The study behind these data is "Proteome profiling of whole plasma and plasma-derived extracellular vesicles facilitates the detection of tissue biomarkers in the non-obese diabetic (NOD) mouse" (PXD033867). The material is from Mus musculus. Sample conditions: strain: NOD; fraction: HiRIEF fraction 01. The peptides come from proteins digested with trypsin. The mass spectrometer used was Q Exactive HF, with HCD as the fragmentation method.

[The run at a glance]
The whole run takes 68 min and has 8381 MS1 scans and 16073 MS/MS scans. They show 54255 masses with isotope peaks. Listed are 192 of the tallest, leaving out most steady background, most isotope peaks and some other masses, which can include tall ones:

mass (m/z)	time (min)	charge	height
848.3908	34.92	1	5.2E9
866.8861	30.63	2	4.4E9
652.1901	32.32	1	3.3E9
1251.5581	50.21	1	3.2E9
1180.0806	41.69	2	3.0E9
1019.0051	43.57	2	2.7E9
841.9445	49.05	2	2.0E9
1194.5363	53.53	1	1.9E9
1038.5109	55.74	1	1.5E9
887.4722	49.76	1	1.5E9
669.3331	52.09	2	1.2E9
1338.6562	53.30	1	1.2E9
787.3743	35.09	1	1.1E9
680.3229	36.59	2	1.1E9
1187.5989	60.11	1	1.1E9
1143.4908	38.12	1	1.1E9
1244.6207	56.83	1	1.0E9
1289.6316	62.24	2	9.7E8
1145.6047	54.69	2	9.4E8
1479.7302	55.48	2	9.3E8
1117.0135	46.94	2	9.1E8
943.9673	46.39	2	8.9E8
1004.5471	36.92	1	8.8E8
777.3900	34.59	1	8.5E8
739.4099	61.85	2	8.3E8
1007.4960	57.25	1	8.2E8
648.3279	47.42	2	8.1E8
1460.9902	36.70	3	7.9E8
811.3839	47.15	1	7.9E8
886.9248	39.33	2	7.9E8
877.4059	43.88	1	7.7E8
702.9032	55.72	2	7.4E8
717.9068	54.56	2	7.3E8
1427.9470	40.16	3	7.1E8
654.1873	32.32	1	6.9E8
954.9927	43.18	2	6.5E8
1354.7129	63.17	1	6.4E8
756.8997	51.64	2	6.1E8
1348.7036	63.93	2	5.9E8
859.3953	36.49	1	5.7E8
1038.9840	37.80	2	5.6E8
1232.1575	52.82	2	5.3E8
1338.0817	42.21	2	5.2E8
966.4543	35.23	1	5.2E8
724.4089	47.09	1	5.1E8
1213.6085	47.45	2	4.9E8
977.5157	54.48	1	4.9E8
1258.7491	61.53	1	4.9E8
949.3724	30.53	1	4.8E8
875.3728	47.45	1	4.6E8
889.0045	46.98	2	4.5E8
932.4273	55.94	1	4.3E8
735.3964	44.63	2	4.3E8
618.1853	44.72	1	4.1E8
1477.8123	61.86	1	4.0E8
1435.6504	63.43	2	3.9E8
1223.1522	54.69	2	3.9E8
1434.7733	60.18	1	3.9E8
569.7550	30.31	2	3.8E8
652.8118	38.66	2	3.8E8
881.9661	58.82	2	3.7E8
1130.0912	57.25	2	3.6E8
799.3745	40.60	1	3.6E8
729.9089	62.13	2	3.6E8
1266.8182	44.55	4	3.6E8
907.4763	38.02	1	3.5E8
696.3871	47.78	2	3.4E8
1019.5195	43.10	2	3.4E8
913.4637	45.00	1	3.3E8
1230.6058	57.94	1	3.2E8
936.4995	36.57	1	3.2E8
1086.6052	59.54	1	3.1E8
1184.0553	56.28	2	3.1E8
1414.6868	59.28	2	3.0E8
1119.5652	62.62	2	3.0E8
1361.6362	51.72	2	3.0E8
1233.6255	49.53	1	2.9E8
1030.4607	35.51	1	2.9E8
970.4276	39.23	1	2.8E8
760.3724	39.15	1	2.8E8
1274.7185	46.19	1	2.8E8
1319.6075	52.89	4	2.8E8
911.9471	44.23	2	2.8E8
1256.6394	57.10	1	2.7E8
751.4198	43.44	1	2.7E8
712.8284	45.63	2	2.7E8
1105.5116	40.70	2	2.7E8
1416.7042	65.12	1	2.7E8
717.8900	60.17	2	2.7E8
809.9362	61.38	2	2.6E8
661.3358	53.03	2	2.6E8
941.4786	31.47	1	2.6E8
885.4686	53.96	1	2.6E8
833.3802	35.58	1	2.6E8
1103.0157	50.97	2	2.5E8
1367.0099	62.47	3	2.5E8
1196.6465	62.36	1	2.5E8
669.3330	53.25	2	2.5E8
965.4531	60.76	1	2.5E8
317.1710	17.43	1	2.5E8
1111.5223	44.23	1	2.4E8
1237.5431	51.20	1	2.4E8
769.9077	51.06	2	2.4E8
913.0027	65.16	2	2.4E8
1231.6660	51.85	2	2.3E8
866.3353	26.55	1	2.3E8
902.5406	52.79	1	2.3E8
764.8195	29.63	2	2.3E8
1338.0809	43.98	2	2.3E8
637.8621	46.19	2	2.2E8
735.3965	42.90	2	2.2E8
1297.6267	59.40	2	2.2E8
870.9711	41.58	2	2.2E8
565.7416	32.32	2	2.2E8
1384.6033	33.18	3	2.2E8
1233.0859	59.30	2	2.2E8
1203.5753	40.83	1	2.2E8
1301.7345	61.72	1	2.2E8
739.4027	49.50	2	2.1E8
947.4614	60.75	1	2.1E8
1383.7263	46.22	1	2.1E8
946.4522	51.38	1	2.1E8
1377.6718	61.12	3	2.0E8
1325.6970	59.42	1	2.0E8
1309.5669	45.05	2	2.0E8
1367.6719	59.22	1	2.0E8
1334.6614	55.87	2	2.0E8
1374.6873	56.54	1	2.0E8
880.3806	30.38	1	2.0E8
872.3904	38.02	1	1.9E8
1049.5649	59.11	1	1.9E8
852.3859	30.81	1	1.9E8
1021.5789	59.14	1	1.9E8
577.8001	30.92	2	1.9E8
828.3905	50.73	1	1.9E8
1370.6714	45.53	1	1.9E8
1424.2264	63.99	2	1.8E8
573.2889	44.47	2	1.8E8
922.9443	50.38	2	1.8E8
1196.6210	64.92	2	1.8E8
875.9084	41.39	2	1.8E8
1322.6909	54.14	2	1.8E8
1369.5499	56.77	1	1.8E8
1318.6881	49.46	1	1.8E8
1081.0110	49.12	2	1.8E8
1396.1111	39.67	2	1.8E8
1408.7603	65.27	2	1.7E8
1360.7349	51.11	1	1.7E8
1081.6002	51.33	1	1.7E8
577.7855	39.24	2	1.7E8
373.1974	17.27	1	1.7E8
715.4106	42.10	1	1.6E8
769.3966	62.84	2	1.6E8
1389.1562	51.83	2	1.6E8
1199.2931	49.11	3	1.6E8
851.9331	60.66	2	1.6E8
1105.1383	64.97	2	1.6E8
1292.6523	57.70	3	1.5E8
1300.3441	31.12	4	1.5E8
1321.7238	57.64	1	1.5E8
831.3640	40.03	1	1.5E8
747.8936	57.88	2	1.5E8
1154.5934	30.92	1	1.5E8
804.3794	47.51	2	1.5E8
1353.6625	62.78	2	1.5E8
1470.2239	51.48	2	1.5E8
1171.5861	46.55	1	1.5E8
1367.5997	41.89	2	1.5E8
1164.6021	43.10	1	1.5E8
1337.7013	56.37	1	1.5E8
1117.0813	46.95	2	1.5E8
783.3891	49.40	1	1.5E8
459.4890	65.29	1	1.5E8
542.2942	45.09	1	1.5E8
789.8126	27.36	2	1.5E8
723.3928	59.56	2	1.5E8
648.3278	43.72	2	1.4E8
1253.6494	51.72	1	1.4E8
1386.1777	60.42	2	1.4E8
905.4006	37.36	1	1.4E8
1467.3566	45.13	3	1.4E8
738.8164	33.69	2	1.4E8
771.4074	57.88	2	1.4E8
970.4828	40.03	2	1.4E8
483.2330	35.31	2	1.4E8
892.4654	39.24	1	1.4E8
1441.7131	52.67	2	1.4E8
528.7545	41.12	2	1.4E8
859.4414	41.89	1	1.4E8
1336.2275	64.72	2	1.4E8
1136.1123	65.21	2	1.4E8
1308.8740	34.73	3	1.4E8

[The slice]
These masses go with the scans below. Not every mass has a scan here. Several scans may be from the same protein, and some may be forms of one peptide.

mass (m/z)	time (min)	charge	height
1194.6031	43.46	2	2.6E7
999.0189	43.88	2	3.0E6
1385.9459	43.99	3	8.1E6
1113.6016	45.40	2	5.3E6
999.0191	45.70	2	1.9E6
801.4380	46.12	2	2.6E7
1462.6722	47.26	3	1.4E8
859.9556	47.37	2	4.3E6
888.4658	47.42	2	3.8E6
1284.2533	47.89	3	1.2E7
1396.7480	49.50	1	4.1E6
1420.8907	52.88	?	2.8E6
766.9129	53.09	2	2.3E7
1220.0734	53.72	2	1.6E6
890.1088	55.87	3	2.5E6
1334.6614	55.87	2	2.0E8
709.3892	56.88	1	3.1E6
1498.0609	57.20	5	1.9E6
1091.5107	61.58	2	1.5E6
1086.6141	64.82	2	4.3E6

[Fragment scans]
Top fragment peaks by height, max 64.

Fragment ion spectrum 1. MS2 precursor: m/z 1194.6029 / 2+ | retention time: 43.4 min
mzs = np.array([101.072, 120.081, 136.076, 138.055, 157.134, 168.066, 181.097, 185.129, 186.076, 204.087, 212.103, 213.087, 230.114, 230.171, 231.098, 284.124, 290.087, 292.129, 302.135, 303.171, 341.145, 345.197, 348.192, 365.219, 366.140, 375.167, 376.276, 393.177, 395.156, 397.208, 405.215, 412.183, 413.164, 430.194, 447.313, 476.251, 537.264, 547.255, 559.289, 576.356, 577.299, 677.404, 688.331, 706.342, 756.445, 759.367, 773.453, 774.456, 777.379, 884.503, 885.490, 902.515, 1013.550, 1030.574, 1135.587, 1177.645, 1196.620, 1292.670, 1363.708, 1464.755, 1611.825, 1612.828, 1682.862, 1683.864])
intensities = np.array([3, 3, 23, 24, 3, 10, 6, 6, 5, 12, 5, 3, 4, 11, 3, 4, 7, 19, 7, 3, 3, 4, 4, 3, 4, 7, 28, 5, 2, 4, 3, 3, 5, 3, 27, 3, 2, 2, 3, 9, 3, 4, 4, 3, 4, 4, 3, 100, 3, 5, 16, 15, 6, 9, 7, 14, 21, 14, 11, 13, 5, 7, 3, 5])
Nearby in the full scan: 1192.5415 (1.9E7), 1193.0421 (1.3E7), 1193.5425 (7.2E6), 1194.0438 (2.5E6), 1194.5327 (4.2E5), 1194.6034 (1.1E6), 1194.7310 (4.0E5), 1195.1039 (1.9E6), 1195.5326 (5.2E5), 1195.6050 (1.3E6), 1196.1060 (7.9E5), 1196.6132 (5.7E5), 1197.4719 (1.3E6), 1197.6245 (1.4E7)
Fragment ions:
| m/z | ion |
|---|---|
| 376.276 | y_1 |
| 447.313 | y_2 |
| 576.356 | y_3 |
| 677.404 | y_4 |
| 774.456 | y_5 |
| 902.515 | y_6 |
| 1030.574 | y_7 |
| 1177.645 | y_8 |
| 1292.670 | y_9 |
| 1363.708 | y_10 |
| 1464.755 | y_11 |
| 1611.825 | y_12 |
| 1682.862 | y_13 |
| 185.129 | b_2 |
| 348.192 | b_3 |
| 476.251 | b_4 |
| 577.299 | b_5 |
| 706.342 | b_6 |
| 777.379 | b_7 |
| 756.445 | y_5-18 |
| 884.503 | y_6-18 |
| 885.490 | y_6-17 |
| 1013.550 | y_7-17 |
| 559.289 | b_5-18 |
| 688.331 | b_6-18 |
| 759.367 | b_7-18 |
| 157.134 | a_2 |
| 212.103 | int QT-18 |
| 213.087 | int TE-18 |
| 230.114 | int QT |
| 231.098 | int TE |
| 284.124 | int TEA-18 |
| 292.129 | int YQ |
| 302.135 | int TEA |
| 375.167 | int YQT-18 |
| 393.177 | int YQT |
| 405.215 | int LYQ |
| 430.194 | int QTEA |
| 101.072 | imm(Q) |
| 120.081 | imm(F) |
| 136.076 | imm(Y) |
| 230.171 | cleaved tag |
| 1612.828 | y_12 M+1 |
| 1683.864 | y_13 M+1 |
Likeliest peptide: ALYQTEAFTADFQQPTEAK(tmt)
Estimated probability: 0.99

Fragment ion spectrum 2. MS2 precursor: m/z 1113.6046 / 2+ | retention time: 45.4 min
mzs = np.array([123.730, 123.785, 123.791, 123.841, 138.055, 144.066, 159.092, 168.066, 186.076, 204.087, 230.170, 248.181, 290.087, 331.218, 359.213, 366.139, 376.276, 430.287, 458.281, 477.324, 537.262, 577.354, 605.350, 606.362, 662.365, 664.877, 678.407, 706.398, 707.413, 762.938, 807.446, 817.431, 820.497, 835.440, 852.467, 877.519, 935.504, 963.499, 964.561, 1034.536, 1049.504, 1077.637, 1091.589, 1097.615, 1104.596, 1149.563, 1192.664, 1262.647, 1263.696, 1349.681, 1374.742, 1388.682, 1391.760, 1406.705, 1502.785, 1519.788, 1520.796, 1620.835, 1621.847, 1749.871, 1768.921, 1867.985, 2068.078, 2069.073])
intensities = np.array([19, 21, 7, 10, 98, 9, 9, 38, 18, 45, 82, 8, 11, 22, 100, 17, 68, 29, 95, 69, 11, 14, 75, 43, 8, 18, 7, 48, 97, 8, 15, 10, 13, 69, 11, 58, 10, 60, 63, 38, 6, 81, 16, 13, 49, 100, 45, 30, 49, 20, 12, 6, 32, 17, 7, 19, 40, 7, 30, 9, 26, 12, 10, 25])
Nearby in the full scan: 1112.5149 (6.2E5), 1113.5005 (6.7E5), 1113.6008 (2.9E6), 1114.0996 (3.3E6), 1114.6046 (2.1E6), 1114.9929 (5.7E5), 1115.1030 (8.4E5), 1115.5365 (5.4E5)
Fragment ions:
| m/z | ion |
|---|---|
| 376.276 | y_1 |
| 477.324 | y_2 |
| 606.362 | y_3 |
| 707.413 | y_4 |
| 820.497 | y_5 |
| 877.519 | y_6 |
| 1077.637 | y_8 |
| 1192.664 | y_9 |
| 1263.696 | y_10 |
| 1391.760 | y_11 |
| 1520.796 | y_12 |
| 1621.847 | y_13 |
| 1768.921 | y_14 |
| 1867.985 | y_15 |
| 359.213 | b_1 |
| 458.281 | b_2 |
| 605.350 | b_3 |
| 706.398 | b_4 |
| 835.440 | b_5 |
| 963.499 | b_6 |
| 1034.536 | b_7 |
| 1149.563 | b_8 |
| 1262.647 | b_9 |
| 1349.681 | b_10 |
| 1406.705 | b_11 |
| 1519.788 | b_12 |
| 1620.835 | b_13 |
| 1749.871 | b_14 |
| 1374.742 | y_11-17 |
| 817.431 | b_5-18 |
| 1388.682 | b_11-18 |
| 331.218 | a_1 |
| 430.287 | a_2 |
| 577.354 | a_3 |
| 678.407 | a_4 |
| 807.446 | a_5 |
| 935.504 | a_6 |
| 1104.596 | p-18^2+ |
| 230.170 | cleaved tag |
Likeliest peptide: (tmt)-EVFTEQADLSGITETK(tmt)
Estimated probability: 0.99

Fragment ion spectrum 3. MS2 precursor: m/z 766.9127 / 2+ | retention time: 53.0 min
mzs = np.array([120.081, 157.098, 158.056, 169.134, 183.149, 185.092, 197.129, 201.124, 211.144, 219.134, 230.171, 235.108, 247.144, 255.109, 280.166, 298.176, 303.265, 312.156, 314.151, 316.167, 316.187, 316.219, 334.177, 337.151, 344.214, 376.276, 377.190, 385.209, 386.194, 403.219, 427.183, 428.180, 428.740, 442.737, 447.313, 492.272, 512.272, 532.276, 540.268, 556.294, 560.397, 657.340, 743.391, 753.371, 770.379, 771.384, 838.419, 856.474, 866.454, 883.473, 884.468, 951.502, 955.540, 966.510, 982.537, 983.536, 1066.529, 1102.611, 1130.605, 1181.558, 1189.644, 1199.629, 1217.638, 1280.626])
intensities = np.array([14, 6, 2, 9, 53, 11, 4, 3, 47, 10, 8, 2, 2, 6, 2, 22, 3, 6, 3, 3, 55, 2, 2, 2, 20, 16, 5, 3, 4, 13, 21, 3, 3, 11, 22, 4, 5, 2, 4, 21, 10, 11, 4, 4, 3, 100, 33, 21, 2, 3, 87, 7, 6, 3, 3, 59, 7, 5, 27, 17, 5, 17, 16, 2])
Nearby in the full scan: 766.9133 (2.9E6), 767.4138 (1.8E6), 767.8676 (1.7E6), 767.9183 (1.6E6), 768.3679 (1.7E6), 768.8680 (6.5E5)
Fragment ions:
| m/z | ion |
|---|---|
| 219.134 | y_2 |
| 316.187 | y_3 |
| 403.219 | y_4 |
| 344.214 | b_1 |
| 556.294 | b_3 |
| 657.340 | b_4 |
| 771.384 | b_5 |
| 884.468 | b_6 |
| 983.536 | b_7 |
| 1130.605 | b_8 |
| 1217.638 | b_9 |
| 201.124 | y_2-18 |
| 298.176 | y_3-18 |
| 385.209 | y_4-18 |
| 532.276 | y_5-18 |
| 753.371 | b_5-18 |
| 866.454 | b_6-18 |
| 966.510 | b_7-17 |
| 1199.629 | b_9-18 |
| 316.219 | a_1 |
| 743.391 | a_5 |
| 856.474 | a_6 |
| 955.540 | a_7 |
| 1102.611 | a_8 |
| 1189.644 | a_9 |
| 157.098 | int SP-28 |
| 183.149 | int PL-28 |
| 185.092 | int SP |
| 211.144 | int PL |
| 235.108 | int FS |
| 247.144 | int VF |
| 316.167 | int VFS-18 |
| 334.177 | int VFS |
| 428.180 | int PDTN |
| 120.081 | imm(F) |
| 230.171 | cleaved tag |
Likeliest peptide: (tmt)-NPDTNIVFSPLS
Estimated probability: 0.99

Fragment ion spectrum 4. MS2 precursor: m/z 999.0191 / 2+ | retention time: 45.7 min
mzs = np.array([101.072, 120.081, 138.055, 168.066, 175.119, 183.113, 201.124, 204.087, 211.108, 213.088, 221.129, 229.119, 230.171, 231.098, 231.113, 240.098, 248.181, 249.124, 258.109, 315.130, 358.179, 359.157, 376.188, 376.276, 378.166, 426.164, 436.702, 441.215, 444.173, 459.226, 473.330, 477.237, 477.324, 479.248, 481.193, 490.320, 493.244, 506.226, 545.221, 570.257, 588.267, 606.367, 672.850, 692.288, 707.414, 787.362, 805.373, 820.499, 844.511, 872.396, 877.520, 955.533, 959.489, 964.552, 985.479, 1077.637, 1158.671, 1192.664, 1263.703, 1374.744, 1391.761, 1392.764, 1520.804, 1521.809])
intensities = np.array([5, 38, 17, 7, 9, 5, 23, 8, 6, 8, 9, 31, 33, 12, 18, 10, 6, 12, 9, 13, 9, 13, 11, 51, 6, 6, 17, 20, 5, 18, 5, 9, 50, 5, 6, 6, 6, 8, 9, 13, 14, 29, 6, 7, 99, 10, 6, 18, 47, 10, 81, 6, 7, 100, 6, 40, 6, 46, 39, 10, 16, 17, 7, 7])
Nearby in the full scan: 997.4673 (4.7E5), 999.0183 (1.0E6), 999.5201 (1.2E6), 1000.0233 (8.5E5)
Compared with scan 2, the neutral mass is about 229.17 Da lighter. Shared peaks include scan 2's y_4, y_5, y_6, y_8, y_9, y_10, y_11 and y_12. Moved by the same mass: that scan's b_3 to 376.188, b_4 to 477.237, b_7 to 805.373.
Fragment ions:
| m/z | ion |
|---|---|
| 376.276 | y_1 |
| 477.324 | y_2 |
| 606.367 | y_3 |
| 707.414 | y_4 |
| 820.499 | y_5 |
| 877.520 | y_6 |
| 964.552 | y_7 |
| 1077.637 | y_8 |
| 1192.664 | y_9 |
| 1263.703 | y_10 |
| 1391.761 | y_11 |
| 1520.804 | y_12 |
| 229.119 | b_2 |
| 376.188 | b_3 |
| 477.237 | b_4 |
| 805.373 | b_7 |
| 1374.744 | y_11-17 |
| 211.108 | b_2-18 |
| 358.179 | b_3-18 |
| 459.226 | b_4-18 |
| 588.267 | b_5-18 |
| 787.362 | b_7-18 |
| 201.124 | a_2 |
| 213.088 | int TE-18 |
| 221.129 | int FT-28 |
| 231.098 | int TE |
| 231.113 | int FT-18 |
| 240.098 | int EQ-18 |
| 249.124 | int FT |
| 258.109 | int EQ |
| 315.130 | int QAD |
| 359.157 | int TEQ |
| 378.166 | int FTE |
| 444.173 | int EQAD |
| 506.226 | int FTEQ |
| 101.072 | imm(Q) |
| 120.081 | imm(F) |
| 230.171 | cleaved tag |
| 1392.764 | y_11 M+1 |
| 1521.809 | y_12 M+1 |
Likeliest peptide: EVFTEQADLSGITETK(tmt)
Estimated probability: 0.99

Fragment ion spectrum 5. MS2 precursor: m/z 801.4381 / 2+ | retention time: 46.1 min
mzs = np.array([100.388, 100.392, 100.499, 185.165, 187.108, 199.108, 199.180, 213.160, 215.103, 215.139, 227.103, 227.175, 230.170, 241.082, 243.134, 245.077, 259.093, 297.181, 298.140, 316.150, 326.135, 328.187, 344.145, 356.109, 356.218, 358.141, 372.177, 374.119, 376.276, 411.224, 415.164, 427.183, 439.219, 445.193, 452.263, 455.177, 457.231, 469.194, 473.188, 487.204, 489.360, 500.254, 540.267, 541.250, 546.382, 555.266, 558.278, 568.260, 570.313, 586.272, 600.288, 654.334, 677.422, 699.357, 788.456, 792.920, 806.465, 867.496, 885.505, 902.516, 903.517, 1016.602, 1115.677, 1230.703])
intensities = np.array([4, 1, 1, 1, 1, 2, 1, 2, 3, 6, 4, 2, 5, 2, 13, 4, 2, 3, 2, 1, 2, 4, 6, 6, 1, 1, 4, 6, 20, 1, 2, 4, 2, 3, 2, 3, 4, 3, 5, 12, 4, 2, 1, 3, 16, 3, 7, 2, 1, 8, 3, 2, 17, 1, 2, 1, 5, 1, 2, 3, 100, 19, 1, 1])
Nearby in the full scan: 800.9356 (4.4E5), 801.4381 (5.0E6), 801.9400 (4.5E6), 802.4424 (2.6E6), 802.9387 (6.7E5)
Fragment ions:
| m/z | ion |
|---|---|
| 376.276 | y_1 |
| 489.360 | y_2 |
| 546.382 | y_3 |
| 677.422 | y_4 |
| 806.465 | y_5 |
| 903.517 | y_6 |
| 452.263 | y_6^2+ |
| 1016.602 | y_7 |
| 1115.677 | y_8 |
| 1230.703 | y_9 |
| 243.134 | b_2 |
| 372.177 | b_3 |
| 487.204 | b_4 |
| 586.272 | b_5 |
| 699.357 | b_6 |
| 788.456 | y_5-18 |
| 885.505 | y_6-18 |
| 469.194 | b_4-18 |
| 568.260 | b_5-18 |
| 215.139 | a_2 |
| 558.278 | a_5 |
| 792.920 | p-17^2+ |
| 185.165 | int VL-28 |
| 187.108 | int DV-28 |
| 199.108 | int PE-28 |
| 213.160 | int VL |
| 215.103 | int DV |
| 227.103 | int PE |
| 241.082 | int EE-18 |
| 245.077 | int ED |
| 259.093 | int EE |
| 326.135 | int EDV-18 |
| 328.187 | int DVL |
| 344.145 | int EDV |
| 356.109 | int EED-18 |
| 358.141 | int PEM |
| 374.119 | int EED |
| 415.164 | int PEMG |
| 457.231 | int EDVL |
| 473.188 | int EEDV |
| 230.170 | cleaved tag |
Likeliest peptide: LEEDVLPEMGIK(tmt)
Estimated probability: 0.99

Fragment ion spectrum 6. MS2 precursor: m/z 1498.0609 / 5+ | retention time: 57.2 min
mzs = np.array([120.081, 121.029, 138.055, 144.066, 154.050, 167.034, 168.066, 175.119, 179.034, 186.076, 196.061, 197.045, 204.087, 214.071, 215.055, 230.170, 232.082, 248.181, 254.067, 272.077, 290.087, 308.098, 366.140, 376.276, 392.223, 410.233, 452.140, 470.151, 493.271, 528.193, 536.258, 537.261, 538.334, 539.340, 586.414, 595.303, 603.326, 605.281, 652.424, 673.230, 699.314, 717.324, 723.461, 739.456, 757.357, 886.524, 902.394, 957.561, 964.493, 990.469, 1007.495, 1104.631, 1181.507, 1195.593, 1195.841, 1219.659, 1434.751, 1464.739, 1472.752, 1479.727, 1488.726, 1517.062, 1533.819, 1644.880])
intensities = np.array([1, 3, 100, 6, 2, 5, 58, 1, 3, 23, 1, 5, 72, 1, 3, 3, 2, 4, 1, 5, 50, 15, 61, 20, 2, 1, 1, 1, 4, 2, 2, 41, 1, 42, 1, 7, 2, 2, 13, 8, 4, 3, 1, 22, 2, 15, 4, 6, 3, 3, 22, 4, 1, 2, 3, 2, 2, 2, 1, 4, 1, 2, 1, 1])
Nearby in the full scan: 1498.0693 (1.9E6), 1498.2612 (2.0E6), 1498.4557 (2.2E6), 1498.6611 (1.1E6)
Fragment ions: none
Likeliest peptide: none found

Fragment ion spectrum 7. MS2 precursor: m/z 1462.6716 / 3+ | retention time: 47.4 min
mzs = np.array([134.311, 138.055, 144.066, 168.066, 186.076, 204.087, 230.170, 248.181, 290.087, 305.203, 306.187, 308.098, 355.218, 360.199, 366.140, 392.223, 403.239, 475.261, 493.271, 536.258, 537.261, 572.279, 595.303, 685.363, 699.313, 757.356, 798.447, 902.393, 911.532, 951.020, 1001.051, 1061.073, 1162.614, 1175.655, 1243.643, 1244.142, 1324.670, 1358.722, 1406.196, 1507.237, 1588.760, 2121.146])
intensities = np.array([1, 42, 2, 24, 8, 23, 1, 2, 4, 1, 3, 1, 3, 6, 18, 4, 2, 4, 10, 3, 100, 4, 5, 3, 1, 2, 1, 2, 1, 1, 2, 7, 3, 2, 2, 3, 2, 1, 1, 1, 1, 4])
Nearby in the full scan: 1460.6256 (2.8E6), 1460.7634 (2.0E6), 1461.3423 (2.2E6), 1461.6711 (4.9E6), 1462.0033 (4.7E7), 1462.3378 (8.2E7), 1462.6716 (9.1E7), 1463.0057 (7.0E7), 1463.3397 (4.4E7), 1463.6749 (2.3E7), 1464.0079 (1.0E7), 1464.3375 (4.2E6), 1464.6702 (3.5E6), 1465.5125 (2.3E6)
Fragment ions:
| m/z | ion |
|---|---|
| 360.199 | y_3 |
| 572.279 | y_5 |
| 685.363 | y_6 |
| 798.447 | y_7 |
| 911.532 | y_8 |
| 138.055 | HexNAc fragment |
| 144.066 | HexNAc fragment |
| 168.066 | HexNAc-2H2O |
| 186.076 | HexNAc-H2O |
| 204.087 | HexNAc |
| 366.140 | HexHexNAc |
| 1061.073 | Y1^2+ |
| 1162.614 | Y2^2+ |
| 1243.643 | Y3^2+ |
| 1324.670 | Y4^2+ |
| 2121.146 | Y1 |
| 230.170 | cleaved tag |
| 1244.142 | Y3^2+ M+1 |
Likeliest peptide: (tmt)-YTGNASALLILPDQGR carrying about 2467 Da of N-glycan of unsettled composition, taking the precursor as the M+1 isotope peak
Estimated probability: 0.90

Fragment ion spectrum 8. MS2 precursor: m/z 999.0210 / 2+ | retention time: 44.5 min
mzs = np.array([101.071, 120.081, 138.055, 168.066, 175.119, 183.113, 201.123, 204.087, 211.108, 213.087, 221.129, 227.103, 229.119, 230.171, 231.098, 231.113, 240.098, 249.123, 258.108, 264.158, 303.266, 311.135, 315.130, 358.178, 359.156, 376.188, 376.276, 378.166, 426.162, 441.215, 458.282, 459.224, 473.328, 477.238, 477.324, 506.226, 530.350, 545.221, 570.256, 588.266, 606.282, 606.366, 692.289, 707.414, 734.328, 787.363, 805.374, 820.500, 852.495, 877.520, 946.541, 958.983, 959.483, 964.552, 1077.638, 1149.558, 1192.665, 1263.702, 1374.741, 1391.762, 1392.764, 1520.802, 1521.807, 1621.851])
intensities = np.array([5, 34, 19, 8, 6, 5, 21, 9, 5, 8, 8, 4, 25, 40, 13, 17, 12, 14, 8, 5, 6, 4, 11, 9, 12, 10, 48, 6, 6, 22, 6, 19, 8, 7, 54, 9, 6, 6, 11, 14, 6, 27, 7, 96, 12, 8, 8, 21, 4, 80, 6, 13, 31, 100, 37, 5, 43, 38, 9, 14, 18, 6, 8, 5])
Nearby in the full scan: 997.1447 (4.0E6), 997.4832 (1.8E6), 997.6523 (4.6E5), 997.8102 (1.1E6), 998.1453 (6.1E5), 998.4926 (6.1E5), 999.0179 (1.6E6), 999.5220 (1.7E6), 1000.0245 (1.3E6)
The same precursor as scan 4. Recurring here: that scan's y_5, y_6, y_7, y_8, y_9, y_10, y_11 and y_12.
Fragment ions:
| m/z | ion |
|---|---|
| 376.276 | y_1 |
| 477.324 | y_2 |
| 606.366 | y_3 |
| 707.414 | y_4 |
| 820.500 | y_5 |
| 877.520 | y_6 |
| 964.552 | y_7 |
| 1077.638 | y_8 |
| 1192.665 | y_9 |
| 1263.702 | y_10 |
| 1391.762 | y_11 |
| 1520.802 | y_12 |
| 1621.851 | y_13 |
| 229.119 | b_2 |
| 376.188 | b_3 |
| 477.238 | b_4 |
| 606.282 | b_5 |
| 805.374 | b_7 |
| 946.541 | y_7-18 |
| 1374.741 | y_11-17 |
| 211.108 | b_2-18 |
| 358.178 | b_3-18 |
| 459.224 | b_4-18 |
| 588.266 | b_5-18 |
| 787.363 | b_7-18 |
| 201.123 | a_2 |
| 213.087 | int TE-18 |
| 221.129 | int FT-28 |
| 231.098 | int TE |
| 231.113 | int FT-18 |
| 240.098 | int EQ-18 |
| 249.123 | int FT |
| 258.108 | int EQ |
| 315.130 | int QAD |
| 359.156 | int TEQ |
| 378.166 | int FTE |
| 506.226 | int FTEQ |
| 101.071 | imm(Q) |
| 120.081 | imm(F) |
| 230.171 | cleaved tag |
| 1392.764 | y_11 M+1 |
| 1521.807 | y_12 M+1 |
Likeliest peptide: EVFTEQADLSGITETK(tmt)
Estimated probability: 0.99

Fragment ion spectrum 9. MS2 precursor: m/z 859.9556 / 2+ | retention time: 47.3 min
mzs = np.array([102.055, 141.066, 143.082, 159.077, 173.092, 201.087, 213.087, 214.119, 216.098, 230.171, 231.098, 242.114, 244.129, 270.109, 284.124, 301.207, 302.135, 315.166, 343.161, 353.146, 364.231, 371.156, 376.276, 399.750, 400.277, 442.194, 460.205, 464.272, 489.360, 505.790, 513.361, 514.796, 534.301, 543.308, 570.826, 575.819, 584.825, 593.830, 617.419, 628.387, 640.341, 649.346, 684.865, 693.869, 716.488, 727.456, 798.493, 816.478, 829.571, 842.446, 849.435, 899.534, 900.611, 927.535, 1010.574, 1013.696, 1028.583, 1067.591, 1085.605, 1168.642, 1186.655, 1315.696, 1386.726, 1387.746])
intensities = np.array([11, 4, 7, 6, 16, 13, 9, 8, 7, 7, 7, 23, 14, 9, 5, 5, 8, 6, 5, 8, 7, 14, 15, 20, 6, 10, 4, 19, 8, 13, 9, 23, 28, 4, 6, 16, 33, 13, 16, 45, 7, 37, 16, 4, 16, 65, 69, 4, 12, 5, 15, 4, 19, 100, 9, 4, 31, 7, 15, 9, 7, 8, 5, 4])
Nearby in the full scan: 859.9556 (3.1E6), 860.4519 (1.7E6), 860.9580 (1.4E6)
Fragment ions:
| m/z | ion |
|---|---|
| 301.207 | b_1 |
| 400.277 | b_2 |
| 513.361 | b_3 |
| 628.387 | b_4 |
| 727.456 | b_5 |
| 798.493 | b_6 |
| 927.535 | b_7 |
| 1028.583 | b_8 |
| 1085.605 | b_9 |
| 1186.655 | b_10 |
| 1315.696 | b_11 |
| 1386.726 | b_12 |
| 102.055 | y_1-18 |
| 173.092 | y_2-18 |
| 244.129 | y_3-18 |
| 315.166 | y_4-18 |
| 1010.574 | b_8-18 |
| 1067.591 | b_9-18 |
| 1168.642 | b_10-18 |
| 899.534 | a_7 |
| 141.066 | int TG-18 |
| 143.082 | int AA |
| 159.077 | int TG |
| 201.087 | int AE |
| 213.087 | int ET-18 |
| 214.119 | int AAA |
| 231.098 | int ET |
| 284.124 | int AET-18 |
| 302.135 | int AET |
| 343.161 | int EAAA |
| 230.171 | cleaved tag |
Likeliest peptide: (tmt)-AVLDVAETGTEAAAAT
Estimated probability: 0.99

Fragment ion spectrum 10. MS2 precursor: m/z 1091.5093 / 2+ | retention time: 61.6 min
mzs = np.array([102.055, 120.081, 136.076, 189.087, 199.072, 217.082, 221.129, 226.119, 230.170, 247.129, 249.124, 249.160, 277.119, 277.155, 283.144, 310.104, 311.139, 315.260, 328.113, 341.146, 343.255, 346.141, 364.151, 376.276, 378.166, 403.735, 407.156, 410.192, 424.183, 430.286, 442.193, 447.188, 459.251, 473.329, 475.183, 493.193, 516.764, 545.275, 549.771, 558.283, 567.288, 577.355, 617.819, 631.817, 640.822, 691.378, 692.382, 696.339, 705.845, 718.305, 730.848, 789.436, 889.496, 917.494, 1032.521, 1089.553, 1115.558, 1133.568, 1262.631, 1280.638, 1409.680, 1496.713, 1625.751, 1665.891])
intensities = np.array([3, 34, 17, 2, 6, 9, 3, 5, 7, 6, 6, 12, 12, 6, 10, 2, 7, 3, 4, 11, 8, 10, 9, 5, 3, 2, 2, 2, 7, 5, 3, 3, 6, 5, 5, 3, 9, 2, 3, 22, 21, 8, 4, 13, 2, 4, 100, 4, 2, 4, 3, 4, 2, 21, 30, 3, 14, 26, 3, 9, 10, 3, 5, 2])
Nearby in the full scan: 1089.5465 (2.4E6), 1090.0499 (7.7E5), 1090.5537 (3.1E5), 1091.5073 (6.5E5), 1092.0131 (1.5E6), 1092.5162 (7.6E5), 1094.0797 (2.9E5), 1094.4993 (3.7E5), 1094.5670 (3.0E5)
Fragment ions:
| m/z | ion |
|---|---|
| 247.129 | y_2 |
| 410.192 | y_3 |
| 343.255 | b_1 |
| 430.286 | b_2 |
| 577.355 | b_3 |
| 692.382 | b_4 |
| 789.436 | b_5 |
| 917.494 | b_6 |
| 1032.521 | b_7 |
| 1133.568 | b_8 |
| 1280.638 | b_9 |
| 1409.680 | b_10 |
| 1496.713 | b_11 |
| 1625.751 | b_12 |
| 1115.558 | b_8-18 |
| 1262.631 | b_9-18 |
| 315.260 | a_1 |
| 889.496 | a_6 |
| 189.087 | int DT-28 |
| 199.072 | int DT-18 |
| 217.082 | int DT |
| 221.129 | int TF-28 |
| 226.119 | int PQ |
| 249.124 | int TF |
| 249.160 | int YL-28 |
| 277.119 | int FE |
| 277.155 | int YL |
| 283.144 | int FY-28 |
| 311.139 | int FY |
| 341.146 | int DPQ |
| 346.141 | int DTF-18 |
| 364.151 | int DTF |
| 378.166 | int TFE |
| 442.193 | int PQDT |
| 447.188 | int SFDP |
| 493.193 | int DTFE |
| 718.305 | int PQDTFE |
| 102.055 | imm(E) |
| 120.081 | imm(F) |
| 136.076 | imm(Y) |
| 230.170 | cleaved tag |
Likeliest peptide: (tmt)-ISFDPQDTFESEFYLD
Estimated probability: 0.99

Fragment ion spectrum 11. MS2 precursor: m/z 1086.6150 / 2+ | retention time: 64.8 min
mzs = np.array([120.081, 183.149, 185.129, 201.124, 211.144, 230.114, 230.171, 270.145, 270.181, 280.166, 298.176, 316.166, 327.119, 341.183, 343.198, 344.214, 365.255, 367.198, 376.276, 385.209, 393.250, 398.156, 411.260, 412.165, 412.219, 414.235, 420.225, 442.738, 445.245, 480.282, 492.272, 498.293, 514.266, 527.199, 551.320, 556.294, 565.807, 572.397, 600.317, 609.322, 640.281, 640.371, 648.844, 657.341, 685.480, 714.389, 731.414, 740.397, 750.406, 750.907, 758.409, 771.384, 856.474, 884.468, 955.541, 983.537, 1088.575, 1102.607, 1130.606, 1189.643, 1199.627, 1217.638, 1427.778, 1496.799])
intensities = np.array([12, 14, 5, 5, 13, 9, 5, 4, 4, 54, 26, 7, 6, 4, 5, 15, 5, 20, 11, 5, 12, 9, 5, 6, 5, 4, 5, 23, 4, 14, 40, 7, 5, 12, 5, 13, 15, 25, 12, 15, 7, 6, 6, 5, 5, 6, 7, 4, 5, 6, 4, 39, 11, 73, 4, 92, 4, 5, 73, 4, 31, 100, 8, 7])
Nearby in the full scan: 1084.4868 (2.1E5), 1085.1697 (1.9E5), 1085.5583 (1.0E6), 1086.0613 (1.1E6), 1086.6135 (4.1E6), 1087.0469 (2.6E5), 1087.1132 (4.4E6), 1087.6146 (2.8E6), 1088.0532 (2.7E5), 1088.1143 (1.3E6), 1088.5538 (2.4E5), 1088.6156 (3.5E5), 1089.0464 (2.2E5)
Fragment ions:
| m/z | ion |
|---|---|
| 344.214 | b_1 |
| 556.294 | b_3 |
| 657.341 | b_4 |
| 771.384 | b_5 |
| 884.468 | b_6 |
| 983.537 | b_7 |
| 1130.606 | b_8 |
| 1217.638 | b_9 |
| 1427.778 | b_11 |
| 185.129 | y_2-18 |
| 1199.627 | b_9-18 |
| 1496.799 | b_12-18 |
| 856.474 | a_6 |
| 955.541 | a_7 |
| 1102.607 | a_8 |
| 1189.643 | a_9 |
| 183.149 | int PL-28 |
| 201.124 | int LS |
| 211.144 | int PL |
| 230.114 | int SAA |
| 280.166 | int SPL-18 |
| 298.176 | int SPL |
| 343.198 | int ISAA |
| 385.209 | int SPLS |
| 411.260 | int PLSI |
| 445.245 | int FSPL |
| 498.293 | int PLSIS |
| 120.081 | imm(F) |
| 230.171 | cleaved tag |
Likeliest peptide: (tmt)-NPDTNIVFSPLSISAALAL
Estimated probability: 0.50
Runners-up: (tmt)-NPDTNIVFSPLSISAALAI (prob. 0.50)
The sequence fits with Ile and with Leu.

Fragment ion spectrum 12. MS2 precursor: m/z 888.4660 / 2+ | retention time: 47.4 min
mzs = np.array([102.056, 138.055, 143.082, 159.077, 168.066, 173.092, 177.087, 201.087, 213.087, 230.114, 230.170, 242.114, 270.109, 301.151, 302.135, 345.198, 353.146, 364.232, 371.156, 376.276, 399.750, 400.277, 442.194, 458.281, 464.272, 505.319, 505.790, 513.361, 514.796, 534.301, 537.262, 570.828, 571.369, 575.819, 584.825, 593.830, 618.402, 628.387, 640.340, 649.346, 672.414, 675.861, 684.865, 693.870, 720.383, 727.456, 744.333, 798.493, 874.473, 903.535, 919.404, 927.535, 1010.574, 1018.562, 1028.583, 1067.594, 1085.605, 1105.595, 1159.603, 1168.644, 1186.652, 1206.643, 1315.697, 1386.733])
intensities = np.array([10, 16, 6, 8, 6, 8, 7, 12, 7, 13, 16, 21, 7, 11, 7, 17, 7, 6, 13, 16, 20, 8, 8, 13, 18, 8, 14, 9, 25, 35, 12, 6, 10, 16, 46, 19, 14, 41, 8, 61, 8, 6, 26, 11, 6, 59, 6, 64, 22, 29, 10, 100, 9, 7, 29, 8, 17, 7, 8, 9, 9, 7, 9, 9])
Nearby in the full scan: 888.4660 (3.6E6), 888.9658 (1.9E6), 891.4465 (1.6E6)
Against scan 9, the neutral mass is about 57.02 Da heavier. The peaks in common include that scan's b_5, b_6, b_7, b_8, b_9, b_10, b_11 and b_12.
Fragment ions:
| m/z | ion |
|---|---|
| 177.087 | y_2 |
| 400.277 | b_2 |
| 513.361 | b_3 |
| 628.387 | b_4 |
| 727.456 | b_5 |
| 798.493 | b_6 |
| 927.535 | b_7 |
| 1028.583 | b_8 |
| 1085.605 | b_9 |
| 1186.652 | b_10 |
| 1315.697 | b_11 |
| 1386.733 | b_12 |
| 159.077 | y_2-18 |
| 230.114 | y_3-18 |
| 301.151 | y_4-18 |
| 1010.574 | b_8-18 |
| 1067.594 | b_9-18 |
| 1168.644 | b_10-18 |
| 302.135 | int AET |
| 102.056 | imm(E) |
| 230.170 | cleaved tag |
Likeliest peptide: (tmt)-AVLDVAETGTEAAAATG
Estimated probability: 0.99

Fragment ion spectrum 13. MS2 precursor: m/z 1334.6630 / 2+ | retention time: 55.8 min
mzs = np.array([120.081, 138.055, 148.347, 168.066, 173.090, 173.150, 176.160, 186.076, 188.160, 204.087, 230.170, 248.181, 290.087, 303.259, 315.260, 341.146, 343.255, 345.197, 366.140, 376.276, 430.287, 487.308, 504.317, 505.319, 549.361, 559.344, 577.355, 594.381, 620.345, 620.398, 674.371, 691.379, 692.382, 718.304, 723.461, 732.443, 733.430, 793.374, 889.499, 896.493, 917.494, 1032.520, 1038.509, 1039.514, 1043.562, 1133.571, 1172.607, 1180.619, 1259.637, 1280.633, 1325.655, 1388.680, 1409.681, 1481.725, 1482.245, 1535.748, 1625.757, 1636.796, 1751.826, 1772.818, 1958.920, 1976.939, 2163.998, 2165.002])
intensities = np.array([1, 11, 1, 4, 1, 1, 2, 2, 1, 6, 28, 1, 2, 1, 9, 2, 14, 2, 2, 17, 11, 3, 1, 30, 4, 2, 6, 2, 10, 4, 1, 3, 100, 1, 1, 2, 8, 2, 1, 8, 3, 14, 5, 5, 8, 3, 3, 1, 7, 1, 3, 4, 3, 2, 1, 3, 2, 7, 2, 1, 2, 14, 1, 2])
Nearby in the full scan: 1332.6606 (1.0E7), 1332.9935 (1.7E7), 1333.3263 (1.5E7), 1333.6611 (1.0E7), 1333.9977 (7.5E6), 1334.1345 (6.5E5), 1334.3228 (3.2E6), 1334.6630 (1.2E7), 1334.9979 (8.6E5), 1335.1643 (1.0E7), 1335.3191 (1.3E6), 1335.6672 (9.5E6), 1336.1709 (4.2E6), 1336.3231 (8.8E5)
Relative to scan 10, this peptide measures about 486.31 Da heavier. Shared peaks include that scan's b_3, b_4, b_6, b_7, b_8, b_9, b_10 and b_12. Moved by the same mass: that scan's y_2 to 733.430 (y_4 here), y_3 to 896.493 (y_5 here).
Fragment ions:
| m/z | ion |
|---|---|
| 376.276 | y_1 |
| 505.319 | y_2 |
| 620.345 | y_3 |
| 733.430 | y_4 |
| 896.493 | y_5 |
| 1043.562 | y_6 |
| 1172.607 | y_7 |
| 1259.637 | y_8 |
| 1388.680 | y_9 |
| 1535.748 | y_10 |
| 1636.796 | y_11 |
| 1751.826 | y_12 |
| 1976.939 | y_14 |
| 343.255 | b_1 |
| 430.287 | b_2 |
| 577.355 | b_3 |
| 692.382 | b_4 |
| 917.494 | b_6 |
| 1032.520 | b_7 |
| 1133.571 | b_8 |
| 1280.633 | b_9 |
| 1409.681 | b_10 |
| 1625.757 | b_12 |
| 1772.818 | b_13 |
| 2163.998 | b_16 |
| 487.308 | y_2-18 |
| 1958.920 | y_14-18 |
| 559.344 | b_3-18 |
| 674.371 | b_4-18 |
| 315.260 | a_1 |
| 549.361 | a_3 |
| 889.499 | a_6 |
| 1325.655 | p-18^2+ |
| 341.146 | int DPQ |
| 718.304 | int PQDTFE |
| 120.081 | imm(F) |
| 230.170 | cleaved tag |
| 2165.002 | b_16 M+1 |
Likeliest peptide: (tmt)-ISFDPQDTFESEFYLDEK(tmt)
Estimated probability: 0.99

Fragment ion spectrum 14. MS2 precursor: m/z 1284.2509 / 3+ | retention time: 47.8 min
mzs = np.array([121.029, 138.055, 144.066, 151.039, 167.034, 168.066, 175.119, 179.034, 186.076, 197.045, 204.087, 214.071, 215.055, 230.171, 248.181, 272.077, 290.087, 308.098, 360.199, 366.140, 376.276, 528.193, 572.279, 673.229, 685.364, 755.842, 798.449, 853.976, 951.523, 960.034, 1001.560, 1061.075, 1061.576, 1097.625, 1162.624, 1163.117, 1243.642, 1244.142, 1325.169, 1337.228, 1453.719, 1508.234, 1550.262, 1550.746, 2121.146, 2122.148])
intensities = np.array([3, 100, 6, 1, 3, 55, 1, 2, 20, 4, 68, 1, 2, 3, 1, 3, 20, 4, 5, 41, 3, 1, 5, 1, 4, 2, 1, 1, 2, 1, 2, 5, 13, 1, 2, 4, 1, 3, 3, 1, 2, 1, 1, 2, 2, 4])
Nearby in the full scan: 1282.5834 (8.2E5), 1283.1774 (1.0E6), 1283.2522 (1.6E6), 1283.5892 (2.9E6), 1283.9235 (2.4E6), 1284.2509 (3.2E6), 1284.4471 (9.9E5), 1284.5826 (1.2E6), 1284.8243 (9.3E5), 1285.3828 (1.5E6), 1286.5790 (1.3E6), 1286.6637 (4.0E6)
Fragment ions:
| m/z | ion |
|---|---|
| 175.119 | y_1 |
| 360.199 | y_3 |
| 572.279 | y_5 |
| 685.364 | y_6 |
| 798.449 | y_7 |
| 138.055 | HexNAc fragment |
| 144.066 | HexNAc fragment |
| 168.066 | HexNAc-2H2O |
| 186.076 | HexNAc-H2O |
| 204.087 | HexNAc |
| 366.140 | HexHexNAc |
| 528.193 | Hex2HexNAc |
| 1061.075 | Y1^2+ |
| 1162.624 | Y2^2+ |
| 1243.642 | Y3^2+ |
| 2121.146 | Y1 |
| 230.171 | cleaved tag |
| 1061.576 | Y1^2+ M+1 |
| 1163.117 | Y2^2+ M+1 |
| 1244.142 | Y3^2+ M+1 |
Likeliest peptide: (tmt)-YTGNASALLILPDQGR with an N-glycan of about 1931 Da, composition not settled, taking the precursor as the M+2 isotope peak
Estimated probability: 0.90

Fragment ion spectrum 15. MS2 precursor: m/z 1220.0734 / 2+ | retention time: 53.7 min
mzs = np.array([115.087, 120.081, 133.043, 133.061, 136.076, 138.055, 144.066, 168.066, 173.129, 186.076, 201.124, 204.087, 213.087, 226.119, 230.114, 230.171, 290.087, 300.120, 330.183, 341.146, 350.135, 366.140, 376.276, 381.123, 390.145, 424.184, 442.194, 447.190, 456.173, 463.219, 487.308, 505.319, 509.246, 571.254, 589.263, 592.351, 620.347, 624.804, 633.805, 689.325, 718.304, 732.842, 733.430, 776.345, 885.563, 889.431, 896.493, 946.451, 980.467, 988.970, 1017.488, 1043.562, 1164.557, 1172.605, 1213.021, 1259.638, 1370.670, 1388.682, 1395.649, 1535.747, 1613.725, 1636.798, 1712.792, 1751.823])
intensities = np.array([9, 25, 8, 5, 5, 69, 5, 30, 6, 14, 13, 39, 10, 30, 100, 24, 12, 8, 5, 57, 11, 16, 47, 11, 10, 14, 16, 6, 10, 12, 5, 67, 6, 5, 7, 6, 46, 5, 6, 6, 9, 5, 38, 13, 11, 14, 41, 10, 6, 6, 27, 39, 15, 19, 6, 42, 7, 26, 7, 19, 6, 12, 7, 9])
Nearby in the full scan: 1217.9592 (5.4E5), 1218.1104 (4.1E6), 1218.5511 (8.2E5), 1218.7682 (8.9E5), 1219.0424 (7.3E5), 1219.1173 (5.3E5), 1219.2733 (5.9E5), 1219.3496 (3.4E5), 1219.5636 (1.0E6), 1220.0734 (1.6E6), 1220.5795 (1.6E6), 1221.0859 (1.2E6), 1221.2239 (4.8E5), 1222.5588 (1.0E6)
Compared with scan 13, this peptide measures about 229.18 Da lighter. Shared peaks include scan 13's y_5, y_6, y_7, y_8, y_9, y_10, y_11 and y_12.
Fragment ions:
| m/z | ion |
|---|---|
| 376.276 | y_1 |
| 505.319 | y_2 |
| 620.347 | y_3 |
| 733.430 | y_4 |
| 896.493 | y_5 |
| 1043.562 | y_6 |
| 1172.605 | y_7 |
| 1259.638 | y_8 |
| 1388.682 | y_9 |
| 1535.747 | y_10 |
| 1636.798 | y_11 |
| 1751.823 | y_12 |
| 988.970 | y_14^2+ |
| 201.124 | b_2 |
| 463.219 | b_4 |
| 487.308 | y_2-18 |
| 1370.670 | y_9-18 |
| 980.467 | y_14-17^2+ |
| 330.183 | b_3-18 |
| 173.129 | a_2 |
| 213.087 | int DP |
| 226.119 | int PQ |
| 341.146 | int DPQ |
| 350.135 | int SFD |
| 442.194 | int PQDT |
| 447.190 | int SFDP |
| 456.173 | int DPQD |
| 589.263 | int PQDTF |
| 718.304 | int PQDTFE |
| 120.081 | imm(F) |
| 136.076 | imm(Y) |
| 230.171 | cleaved tag |
Likeliest peptide: ISFDPQDTFESEFYLDEK(tmt)
Estimated probability: 0.99

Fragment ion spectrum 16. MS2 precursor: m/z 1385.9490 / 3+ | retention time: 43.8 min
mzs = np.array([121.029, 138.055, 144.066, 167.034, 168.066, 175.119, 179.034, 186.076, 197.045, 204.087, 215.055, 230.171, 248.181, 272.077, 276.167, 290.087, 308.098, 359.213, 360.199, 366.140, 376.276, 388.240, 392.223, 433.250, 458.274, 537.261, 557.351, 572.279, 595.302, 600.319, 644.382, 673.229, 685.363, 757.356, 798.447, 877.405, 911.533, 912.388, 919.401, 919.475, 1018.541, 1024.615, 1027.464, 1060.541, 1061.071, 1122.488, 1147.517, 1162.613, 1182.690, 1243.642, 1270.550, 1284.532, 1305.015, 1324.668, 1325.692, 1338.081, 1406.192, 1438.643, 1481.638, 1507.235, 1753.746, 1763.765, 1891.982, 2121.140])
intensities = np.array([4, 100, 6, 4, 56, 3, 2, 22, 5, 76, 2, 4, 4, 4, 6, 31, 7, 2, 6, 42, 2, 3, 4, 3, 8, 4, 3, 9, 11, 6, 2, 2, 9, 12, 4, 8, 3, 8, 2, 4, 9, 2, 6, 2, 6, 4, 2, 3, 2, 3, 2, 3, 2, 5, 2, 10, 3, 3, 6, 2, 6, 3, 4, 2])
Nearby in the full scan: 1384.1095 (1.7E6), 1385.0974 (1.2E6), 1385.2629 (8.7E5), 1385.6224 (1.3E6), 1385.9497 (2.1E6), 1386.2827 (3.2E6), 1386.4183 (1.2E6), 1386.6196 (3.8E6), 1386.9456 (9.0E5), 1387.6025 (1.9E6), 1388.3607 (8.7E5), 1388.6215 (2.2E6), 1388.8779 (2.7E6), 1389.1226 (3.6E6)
Fragment ions:
| m/z | ion |
|---|---|
| 175.119 | y_1 |
| 360.199 | y_3 |
| 572.279 | y_5 |
| 685.363 | y_6 |
| 798.447 | y_7 |
| 911.533 | y_8 |
| 1024.615 | y_9 |
| 1182.690 | y_11 |
| 138.055 | HexNAc fragment |
| 144.066 | HexNAc fragment |
| 168.066 | HexNAc-2H2O |
| 186.076 | HexNAc-H2O |
| 204.087 | HexNAc |
| 290.087 | NeuGc-H2O |
| 308.098 | NeuGc |
| 366.140 | HexHexNAc |
| 1061.071 | Y1^2+ |
| 1162.613 | Y2^2+ |
| 1243.642 | Y3^2+ |
| 1324.668 | Y4^2+ |
| 2121.140 | Y1 |
| 230.171 | cleaved tag |
Likeliest peptide: (tmt)-YTGN(HexNAc4Hex5NeuGc2)ASALLILPDQGR isolated at M+1
Estimated probability: 0.90

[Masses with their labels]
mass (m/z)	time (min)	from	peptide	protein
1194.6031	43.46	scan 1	ALYQTEAFTADFQQPTEAK(tmt)	Serpina3k
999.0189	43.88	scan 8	EVFTEQADLSGITETK(tmt)	Serpina3k
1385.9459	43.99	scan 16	(tmt)-YTGN(HexNAc4Hex5NeuGc2)ASALLILPDQGR isolated at M+1	Serpina3k
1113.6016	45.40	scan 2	(tmt)-EVFTEQADLSGITETK(tmt)	Serpina3k
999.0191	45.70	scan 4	EVFTEQADLSGITETK(tmt)	Serpina3k
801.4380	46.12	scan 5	LEEDVLPEMGIK(tmt)	Serpina3k
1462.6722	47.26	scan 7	(tmt)-YTGNASALLILPDQGR, glycosylated (about 2467 Da of glycan, composition uncertain), taking the precursor as the M+1 isotope peak	Serpina3k
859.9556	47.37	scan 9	(tmt)-AVLDVAETGTEAAAAT	Serpina3k (or a close relative)
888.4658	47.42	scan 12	(tmt)-AVLDVAETGTEAAAATG	Serpina3k (or a close relative)
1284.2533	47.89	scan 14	(tmt)-YTGNASALLILPDQGR with an N-glycan of about 1931 Da, composition not settled, taking the precursor as the M+2 isotope peak	Serpina3k
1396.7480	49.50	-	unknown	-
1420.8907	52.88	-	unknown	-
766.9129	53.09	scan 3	(tmt)-NPDTNIVFSPLS	Serpina3k (or a close relative)
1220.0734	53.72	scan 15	ISFDPQDTFESEFYLDEK(tmt)	Serpina3k (or a close relative)
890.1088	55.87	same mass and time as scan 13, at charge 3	(tmt)-ISFDPQDTFESEFYLDEK(tmt)	Serpina3k (or a close relative)
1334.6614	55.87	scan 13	(tmt)-ISFDPQDTFESEFYLDEK(tmt)	Serpina3k (or a close relative)
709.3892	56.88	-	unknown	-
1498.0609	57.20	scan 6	unknown	-
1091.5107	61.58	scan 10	(tmt)-ISFDPQDTFESEFYLD	Serpina3k (or a close relative)
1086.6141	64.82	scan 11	(tmt)-NPDTNIVFSPLSISAALAL (I or L uncertain)	Serpina3k (or a close relative)

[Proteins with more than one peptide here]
- Scans 1, 2, 3, 4, 5, 7, 8, 9, 10, 11, 12, 13, 14, 15 and 16: 10 peptides of Serine protease inhibitor A3K (Serpina3k, P07759). These scans cover residues 67-85, 158-176, 218-235, 267-282, 323-350 and 361-377 of its 418 residues. 6 of the peptides could also come from a close relative.